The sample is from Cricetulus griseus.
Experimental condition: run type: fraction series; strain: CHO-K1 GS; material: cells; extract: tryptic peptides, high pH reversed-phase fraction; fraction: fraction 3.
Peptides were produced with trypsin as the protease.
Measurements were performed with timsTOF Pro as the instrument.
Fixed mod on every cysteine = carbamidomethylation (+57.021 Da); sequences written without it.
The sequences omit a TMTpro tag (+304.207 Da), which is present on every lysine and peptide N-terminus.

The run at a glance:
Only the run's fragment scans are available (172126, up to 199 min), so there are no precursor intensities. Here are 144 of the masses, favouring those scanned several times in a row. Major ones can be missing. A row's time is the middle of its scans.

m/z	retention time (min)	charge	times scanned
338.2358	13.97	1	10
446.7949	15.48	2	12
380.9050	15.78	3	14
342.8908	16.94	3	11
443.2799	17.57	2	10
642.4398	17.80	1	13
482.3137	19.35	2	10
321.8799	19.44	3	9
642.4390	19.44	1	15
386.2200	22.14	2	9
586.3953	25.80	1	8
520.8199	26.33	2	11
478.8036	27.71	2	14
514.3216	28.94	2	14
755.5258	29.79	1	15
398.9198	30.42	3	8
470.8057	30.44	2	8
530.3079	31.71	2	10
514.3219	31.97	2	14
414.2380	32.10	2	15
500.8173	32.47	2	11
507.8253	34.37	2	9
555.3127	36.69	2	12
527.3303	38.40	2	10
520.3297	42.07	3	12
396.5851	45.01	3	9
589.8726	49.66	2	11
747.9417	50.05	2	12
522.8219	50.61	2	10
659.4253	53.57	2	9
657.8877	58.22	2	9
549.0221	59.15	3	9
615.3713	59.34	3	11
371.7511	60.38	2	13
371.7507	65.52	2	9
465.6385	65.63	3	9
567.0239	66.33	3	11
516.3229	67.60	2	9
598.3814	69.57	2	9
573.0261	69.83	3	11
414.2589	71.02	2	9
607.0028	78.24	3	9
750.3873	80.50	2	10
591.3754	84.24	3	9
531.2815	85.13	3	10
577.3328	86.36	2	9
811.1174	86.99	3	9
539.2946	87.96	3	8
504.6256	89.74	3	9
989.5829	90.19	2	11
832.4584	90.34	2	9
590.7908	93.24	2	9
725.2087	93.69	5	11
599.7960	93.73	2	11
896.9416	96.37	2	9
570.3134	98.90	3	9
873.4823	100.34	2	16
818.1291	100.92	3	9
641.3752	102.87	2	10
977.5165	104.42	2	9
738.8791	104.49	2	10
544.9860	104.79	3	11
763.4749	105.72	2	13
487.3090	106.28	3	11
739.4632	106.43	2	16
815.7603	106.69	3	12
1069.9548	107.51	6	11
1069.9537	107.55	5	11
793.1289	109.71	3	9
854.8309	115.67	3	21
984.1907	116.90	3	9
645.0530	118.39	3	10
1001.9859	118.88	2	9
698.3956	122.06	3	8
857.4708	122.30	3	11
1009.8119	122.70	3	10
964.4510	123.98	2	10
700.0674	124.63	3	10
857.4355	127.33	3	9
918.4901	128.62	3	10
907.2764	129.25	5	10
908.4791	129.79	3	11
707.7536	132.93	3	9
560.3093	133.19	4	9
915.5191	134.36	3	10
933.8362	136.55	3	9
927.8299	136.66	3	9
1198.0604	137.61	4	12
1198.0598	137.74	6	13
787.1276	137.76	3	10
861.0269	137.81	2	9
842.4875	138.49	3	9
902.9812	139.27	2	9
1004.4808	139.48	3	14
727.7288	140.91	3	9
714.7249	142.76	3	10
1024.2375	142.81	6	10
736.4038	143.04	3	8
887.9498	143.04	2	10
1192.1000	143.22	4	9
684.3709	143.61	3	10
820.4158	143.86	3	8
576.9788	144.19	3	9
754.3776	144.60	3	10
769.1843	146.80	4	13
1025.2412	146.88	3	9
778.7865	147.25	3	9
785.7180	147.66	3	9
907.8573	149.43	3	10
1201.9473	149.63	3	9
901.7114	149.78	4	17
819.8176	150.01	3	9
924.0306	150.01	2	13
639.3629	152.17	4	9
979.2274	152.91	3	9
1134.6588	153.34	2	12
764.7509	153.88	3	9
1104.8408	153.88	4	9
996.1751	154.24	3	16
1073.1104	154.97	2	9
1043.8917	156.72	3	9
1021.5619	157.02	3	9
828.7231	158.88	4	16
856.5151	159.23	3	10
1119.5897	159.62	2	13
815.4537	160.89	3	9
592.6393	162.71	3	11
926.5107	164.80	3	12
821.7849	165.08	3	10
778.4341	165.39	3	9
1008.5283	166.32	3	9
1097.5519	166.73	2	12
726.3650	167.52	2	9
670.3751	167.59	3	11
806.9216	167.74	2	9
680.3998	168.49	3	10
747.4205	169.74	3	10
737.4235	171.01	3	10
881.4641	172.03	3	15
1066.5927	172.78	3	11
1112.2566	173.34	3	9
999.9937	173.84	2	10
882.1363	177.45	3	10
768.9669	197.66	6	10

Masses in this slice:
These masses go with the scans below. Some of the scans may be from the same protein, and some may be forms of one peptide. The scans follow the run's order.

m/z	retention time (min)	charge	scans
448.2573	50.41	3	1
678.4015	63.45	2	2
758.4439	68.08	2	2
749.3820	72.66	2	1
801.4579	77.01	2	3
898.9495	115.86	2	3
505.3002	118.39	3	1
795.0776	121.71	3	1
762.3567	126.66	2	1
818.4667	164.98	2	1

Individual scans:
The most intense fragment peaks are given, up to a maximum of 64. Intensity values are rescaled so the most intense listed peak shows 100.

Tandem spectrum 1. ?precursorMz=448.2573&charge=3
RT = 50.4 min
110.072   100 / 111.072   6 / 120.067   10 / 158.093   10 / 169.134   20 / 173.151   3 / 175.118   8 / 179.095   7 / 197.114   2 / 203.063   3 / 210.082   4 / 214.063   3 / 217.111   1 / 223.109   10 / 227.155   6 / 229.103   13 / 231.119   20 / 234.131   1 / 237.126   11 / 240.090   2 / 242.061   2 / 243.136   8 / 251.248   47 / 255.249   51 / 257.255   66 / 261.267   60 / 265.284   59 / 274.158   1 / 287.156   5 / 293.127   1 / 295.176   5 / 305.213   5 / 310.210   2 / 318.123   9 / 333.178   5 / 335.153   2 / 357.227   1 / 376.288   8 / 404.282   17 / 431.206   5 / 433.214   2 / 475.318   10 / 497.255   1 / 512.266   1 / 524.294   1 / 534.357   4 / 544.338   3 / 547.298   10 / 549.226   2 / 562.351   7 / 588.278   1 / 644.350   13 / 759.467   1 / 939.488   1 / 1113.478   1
Peptide: VASHPVLCR
ID confidence: confident
Annotation:
m/z 110.072: imm. H
m/z 158.093: y1-NH3
m/z 175.118: y1
m/z 274.158: y4²⁺
m/z 305.213: whole tag
m/z 310.210: int. PVL
m/z 318.123: y2-NH3
m/z 335.153: y2
m/z 376.288: a1
m/z 404.282: b1
m/z 431.206: y3-NH3
m/z 475.318: b2
m/z 534.357: a3
m/z 544.338: b3-H2O
m/z 547.298: y4
m/z 562.351: b3
m/z 644.350: y5
m/z 939.488: y8

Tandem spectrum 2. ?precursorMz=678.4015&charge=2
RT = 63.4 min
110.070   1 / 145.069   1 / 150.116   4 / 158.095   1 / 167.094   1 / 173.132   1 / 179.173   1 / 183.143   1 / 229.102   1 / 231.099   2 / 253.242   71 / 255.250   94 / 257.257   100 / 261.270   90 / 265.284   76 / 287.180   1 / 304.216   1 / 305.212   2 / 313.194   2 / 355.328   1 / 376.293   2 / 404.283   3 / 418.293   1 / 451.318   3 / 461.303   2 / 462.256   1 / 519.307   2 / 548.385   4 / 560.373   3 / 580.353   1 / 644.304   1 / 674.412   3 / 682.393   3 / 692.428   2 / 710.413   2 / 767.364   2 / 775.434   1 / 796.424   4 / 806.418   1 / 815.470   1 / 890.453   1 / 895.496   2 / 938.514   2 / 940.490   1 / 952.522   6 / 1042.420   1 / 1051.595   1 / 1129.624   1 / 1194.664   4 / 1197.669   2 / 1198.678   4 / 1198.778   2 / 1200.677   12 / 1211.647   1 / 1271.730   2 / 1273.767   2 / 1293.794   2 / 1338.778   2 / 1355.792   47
Peptide: VGVNCAK
ID confidence: fairly confident
Annotation:
m/z 305.212: whole tag
m/z 376.293: a1
m/z 404.283: b1
m/z 451.318: y1
m/z 461.303: b2
m/z 560.373: b3
m/z 674.412: b4
m/z 682.393: y3
m/z 796.424: y4
m/z 895.496: y5
m/z 952.522: y6
m/z 1355.792: precursor

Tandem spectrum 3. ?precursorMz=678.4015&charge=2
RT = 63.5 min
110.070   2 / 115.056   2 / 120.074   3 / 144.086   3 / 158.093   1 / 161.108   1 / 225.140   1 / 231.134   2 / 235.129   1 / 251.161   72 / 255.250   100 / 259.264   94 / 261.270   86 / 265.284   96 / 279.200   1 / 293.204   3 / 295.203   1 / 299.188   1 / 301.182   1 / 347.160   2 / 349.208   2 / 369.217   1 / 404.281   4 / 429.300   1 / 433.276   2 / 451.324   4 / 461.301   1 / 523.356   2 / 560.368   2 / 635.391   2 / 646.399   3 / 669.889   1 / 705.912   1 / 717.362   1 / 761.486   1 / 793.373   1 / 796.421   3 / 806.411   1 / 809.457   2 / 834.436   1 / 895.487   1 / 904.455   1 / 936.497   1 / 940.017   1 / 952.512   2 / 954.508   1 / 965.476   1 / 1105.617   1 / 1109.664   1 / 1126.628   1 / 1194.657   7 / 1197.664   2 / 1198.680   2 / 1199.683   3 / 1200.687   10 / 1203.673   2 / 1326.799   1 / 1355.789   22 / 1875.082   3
The same precursor as scan 2 and at about the same time. The peaks in common include scan 2's b1, b2, b3, y1, y4, y5 and y6.
Peptide: VGVNCAK
ID confidence: fairly confident
Annotation:
m/z 404.281: b1
m/z 451.324: y1
m/z 461.301: b2
m/z 560.368: b3
m/z 669.889: precursor-NH3²⁺
m/z 796.421: y4
m/z 834.436: b5
m/z 895.487: y5
m/z 952.512: y6
m/z 1355.789: precursor

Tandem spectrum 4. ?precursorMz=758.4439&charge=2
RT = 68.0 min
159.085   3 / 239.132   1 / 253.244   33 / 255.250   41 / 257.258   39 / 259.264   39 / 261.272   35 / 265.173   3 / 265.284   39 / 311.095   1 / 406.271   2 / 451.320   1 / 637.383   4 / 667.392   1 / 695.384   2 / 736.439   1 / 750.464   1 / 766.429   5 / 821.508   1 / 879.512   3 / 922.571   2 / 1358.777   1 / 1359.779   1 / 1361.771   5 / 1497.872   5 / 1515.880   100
Peptide: TSTTALGEK
ID confidence: fairly confident
Annotation:
m/z 451.320: y1
m/z 637.383: y3
m/z 667.392: a4
m/z 695.384: b4
m/z 750.464: y4
m/z 766.429: b5
m/z 821.508: y5
m/z 879.512: b6
m/z 1515.880: precursor

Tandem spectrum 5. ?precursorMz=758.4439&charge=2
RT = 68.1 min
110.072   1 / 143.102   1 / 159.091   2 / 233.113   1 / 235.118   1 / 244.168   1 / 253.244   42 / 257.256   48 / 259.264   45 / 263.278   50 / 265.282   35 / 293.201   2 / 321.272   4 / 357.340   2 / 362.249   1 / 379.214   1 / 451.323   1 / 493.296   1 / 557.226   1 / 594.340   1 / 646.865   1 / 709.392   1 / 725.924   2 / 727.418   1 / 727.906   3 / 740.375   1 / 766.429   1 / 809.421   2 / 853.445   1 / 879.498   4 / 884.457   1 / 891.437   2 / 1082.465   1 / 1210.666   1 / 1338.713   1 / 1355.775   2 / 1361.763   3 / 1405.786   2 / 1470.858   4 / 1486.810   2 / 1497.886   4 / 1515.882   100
Same precursor as scan 4 and at about the same time. Shared peaks include scan 4's b5, b6 and y1.
Peptide: TSTTALGEK
ID confidence: fairly confident
Annotation:
m/z 451.323: y1
m/z 493.296: b2
m/z 594.340: b3
m/z 766.429: b5
m/z 879.498: b6

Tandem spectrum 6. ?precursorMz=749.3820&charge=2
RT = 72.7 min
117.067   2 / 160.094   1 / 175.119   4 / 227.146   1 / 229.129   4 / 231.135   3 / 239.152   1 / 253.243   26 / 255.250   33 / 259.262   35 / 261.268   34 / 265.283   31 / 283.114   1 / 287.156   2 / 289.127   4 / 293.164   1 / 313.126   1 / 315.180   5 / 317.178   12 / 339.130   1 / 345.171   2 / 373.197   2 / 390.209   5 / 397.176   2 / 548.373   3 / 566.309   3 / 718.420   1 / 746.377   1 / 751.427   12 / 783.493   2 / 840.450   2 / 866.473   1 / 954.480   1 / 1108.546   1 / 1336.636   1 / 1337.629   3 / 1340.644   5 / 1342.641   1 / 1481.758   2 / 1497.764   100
Peptide: SSSWLQDGSAR
ID confidence: fairly confident
Annotation:
m/z 175.119: y1
m/z 229.129: y2-NH3
m/z 315.180: y3-H2O
m/z 390.209: y4
m/z 566.309: b3
m/z 746.377: y7
m/z 1497.764: precursor

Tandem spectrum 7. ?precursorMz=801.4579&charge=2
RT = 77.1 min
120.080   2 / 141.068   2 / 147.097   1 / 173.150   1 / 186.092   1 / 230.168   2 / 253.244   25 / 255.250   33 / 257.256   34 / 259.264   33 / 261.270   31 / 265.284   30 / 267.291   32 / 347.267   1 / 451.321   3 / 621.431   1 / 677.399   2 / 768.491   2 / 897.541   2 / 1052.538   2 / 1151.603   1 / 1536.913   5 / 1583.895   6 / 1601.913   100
Peptide: QSGQEFAVK
ID confidence: fairly confident
Annotation:
m/z 120.080: imm. F
m/z 451.321: y1
m/z 621.431: y3
m/z 768.491: y4
m/z 897.541: y5
m/z 1052.538: b7
m/z 1151.603: b8
m/z 1601.913: precursor

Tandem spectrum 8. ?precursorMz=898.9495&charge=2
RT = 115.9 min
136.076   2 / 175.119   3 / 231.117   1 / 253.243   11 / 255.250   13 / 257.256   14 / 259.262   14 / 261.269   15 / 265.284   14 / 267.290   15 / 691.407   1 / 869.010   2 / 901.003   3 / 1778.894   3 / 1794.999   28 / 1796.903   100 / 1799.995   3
Peptide: LCLNICVGESGDR
ID confidence: tentative
Annotation:
m/z 175.119: y1
m/z 691.407: b3
m/z 1796.903: precursor

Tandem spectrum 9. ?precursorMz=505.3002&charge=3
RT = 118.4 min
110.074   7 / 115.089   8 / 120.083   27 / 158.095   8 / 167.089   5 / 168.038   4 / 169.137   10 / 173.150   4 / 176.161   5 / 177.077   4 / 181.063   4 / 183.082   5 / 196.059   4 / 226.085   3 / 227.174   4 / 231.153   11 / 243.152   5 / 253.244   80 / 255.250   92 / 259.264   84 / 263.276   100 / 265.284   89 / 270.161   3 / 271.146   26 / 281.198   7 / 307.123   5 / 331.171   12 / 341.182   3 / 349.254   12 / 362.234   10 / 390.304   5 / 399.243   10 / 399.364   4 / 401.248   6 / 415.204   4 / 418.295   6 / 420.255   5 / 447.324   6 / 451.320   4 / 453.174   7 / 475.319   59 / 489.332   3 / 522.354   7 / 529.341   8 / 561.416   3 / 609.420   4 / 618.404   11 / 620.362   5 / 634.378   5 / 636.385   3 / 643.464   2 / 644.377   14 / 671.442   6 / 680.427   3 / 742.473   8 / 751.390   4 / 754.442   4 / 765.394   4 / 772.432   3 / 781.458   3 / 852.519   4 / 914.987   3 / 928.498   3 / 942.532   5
Peptide: IGPVAQDLLQR
ID confidence: fairly confident
Annotation:
m/z 158.095: y1-NH3
m/z 390.304: a1
m/z 399.243: y3-NH3
m/z 418.295: b1
m/z 447.324: a2
m/z 475.319: b2
m/z 529.341: y4
m/z 644.377: y5
m/z 671.442: b4
m/z 742.473: b5
m/z 772.432: y6
m/z 852.519: b6-H2O
m/z 942.532: y8

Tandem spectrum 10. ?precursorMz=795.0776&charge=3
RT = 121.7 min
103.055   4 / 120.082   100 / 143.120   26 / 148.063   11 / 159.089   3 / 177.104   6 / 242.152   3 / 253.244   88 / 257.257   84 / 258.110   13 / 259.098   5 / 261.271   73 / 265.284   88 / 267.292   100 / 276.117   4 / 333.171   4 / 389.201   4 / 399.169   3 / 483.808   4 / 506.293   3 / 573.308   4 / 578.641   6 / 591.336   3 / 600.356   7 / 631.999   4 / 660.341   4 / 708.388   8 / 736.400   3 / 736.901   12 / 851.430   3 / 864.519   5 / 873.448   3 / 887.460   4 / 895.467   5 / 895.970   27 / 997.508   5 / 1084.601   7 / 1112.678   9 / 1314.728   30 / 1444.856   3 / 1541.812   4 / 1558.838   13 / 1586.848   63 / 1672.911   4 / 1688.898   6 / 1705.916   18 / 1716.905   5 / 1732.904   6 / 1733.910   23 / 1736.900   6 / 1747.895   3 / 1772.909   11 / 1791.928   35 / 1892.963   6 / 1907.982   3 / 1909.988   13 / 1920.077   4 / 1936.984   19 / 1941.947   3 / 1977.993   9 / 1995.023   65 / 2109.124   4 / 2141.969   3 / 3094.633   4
Peptide: KNNFSDTGNFGFGIQE
ID confidence: confident
Annotation:
m/z 120.082: imm. F
m/z 148.063: y1
m/z 258.110: y2-H2O
m/z 276.117: y2
m/z 389.201: y3
m/z 600.356: b5²⁺
m/z 708.388: b7²⁺
m/z 736.901: b8²⁺
m/z 887.460: b11-NH3²⁺
m/z 895.970: b11²⁺
m/z 1112.678: b4
m/z 1314.728: b6
m/z 1558.838: a9
m/z 1586.848: b9
m/z 1705.916: a10
m/z 1716.905: b10-NH3
m/z 1733.910: b10
m/z 1772.909: b11-H2O
m/z 1977.993: b13-NH3
m/z 1995.023: b13

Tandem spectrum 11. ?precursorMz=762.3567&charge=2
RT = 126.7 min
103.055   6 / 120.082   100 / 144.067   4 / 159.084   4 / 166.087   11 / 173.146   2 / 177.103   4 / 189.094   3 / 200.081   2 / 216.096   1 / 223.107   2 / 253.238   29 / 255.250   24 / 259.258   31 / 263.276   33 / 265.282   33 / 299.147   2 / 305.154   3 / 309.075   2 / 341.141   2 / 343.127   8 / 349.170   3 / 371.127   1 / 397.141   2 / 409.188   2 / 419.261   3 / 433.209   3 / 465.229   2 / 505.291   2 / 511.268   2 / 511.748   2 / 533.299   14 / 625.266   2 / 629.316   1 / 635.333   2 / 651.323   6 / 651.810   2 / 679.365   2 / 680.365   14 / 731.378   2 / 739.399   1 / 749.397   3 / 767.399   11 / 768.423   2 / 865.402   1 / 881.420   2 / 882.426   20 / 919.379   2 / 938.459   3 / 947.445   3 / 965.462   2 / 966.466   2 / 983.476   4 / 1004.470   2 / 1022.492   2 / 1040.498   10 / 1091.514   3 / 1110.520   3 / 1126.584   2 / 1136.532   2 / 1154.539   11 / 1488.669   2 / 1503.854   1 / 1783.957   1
Peptide: NNFSDTGNFGF
ID confidence: confident
Annotation:
m/z 120.082: imm. F
m/z 166.087: y1
m/z 223.107: y2
m/z 419.261: b1
m/z 533.299: b2
m/z 625.266: y6-NH3
m/z 680.365: b3
m/z 749.397: b4-H2O
m/z 767.399: b4
m/z 865.402: b5-NH3
m/z 882.426: b5
m/z 965.462: b6-H2O
m/z 966.466: b6-H2O isotope
m/z 983.476: b6
m/z 1022.492: b7-H2O
m/z 1040.498: b7
m/z 1136.532: b8-H2O
m/z 1154.539: b8

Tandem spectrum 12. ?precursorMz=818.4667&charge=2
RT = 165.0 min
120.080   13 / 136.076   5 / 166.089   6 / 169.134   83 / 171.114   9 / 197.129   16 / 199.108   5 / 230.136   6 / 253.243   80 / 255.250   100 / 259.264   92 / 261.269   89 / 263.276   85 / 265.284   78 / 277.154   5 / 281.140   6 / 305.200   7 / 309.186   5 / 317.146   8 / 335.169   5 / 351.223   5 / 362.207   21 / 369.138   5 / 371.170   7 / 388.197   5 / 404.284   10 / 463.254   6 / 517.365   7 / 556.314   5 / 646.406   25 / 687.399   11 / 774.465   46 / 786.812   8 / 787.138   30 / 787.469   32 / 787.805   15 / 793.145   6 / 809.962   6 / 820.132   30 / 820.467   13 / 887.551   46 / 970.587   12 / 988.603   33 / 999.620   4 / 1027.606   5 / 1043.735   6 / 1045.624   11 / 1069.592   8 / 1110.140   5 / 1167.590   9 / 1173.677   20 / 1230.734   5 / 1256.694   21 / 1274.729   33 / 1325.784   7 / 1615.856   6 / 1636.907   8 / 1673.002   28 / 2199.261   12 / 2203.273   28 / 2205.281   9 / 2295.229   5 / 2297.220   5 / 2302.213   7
Peptide: VLEQLTGQTPVF
ID confidence: confident
Annotation:
m/z 120.080: imm. F
m/z 166.089: y1
m/z 362.207: y3
m/z 404.284: b1
m/z 463.254: y4
m/z 517.365: b2
m/z 646.406: b3
m/z 774.465: b4
m/z 809.962: precursor-NH3²⁺
m/z 887.551: b5
m/z 970.587: b6-H2O
m/z 988.603: b6
m/z 1027.606: b7-H2O
m/z 1045.624: b7
m/z 1173.677: b8
m/z 1274.729: b9

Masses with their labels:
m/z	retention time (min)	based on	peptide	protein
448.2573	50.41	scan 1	VASHPVLCR	Oxysterol-binding protein (G3GSN1)
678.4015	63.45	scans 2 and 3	VGVNCAK	Oxysterol-binding protein (G3GSN1)
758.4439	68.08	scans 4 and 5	TSTTALGEK	Rpl11
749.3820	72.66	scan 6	SSSWLQDGSAR	Rps6ka4
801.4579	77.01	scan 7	QSGQEFAVK	Rps6ka4
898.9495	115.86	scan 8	LCLNICVGESGDR (uncertain)	Rpl11, if the peptide is right
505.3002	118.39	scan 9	IGPVAQDLLQR	Rps6ka4
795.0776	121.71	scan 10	KNNFSDTGNFGFGIQE	Rpl11
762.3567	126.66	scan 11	NNFSDTGNFGF	Rpl11
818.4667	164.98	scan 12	VLEQLTGQTPVF	Rpl11

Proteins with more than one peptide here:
- Scans 1, 2 and 3: 2 peptides of Oxysterol-binding protein (I79_000648, G3GSN1). These scans cover residues 539-545 and 735-743 of its 989 residues.
- Scans 4, 5, 10, 11 and 12: 4 peptides of Elongin-A (Rpl11, A0A8C2MP66). These scans cover residues 39-50, 96-111 and 531-539 of its 882 residues. Scan 8 may belong here too.
- Scans 6, 7 and 9: 3 peptides of Ribosomal protein S6 kinase (Rps6ka4, A0A8C2LK72). These scans cover residues 265-275, 432-440 and 670-680 of its 773 residues.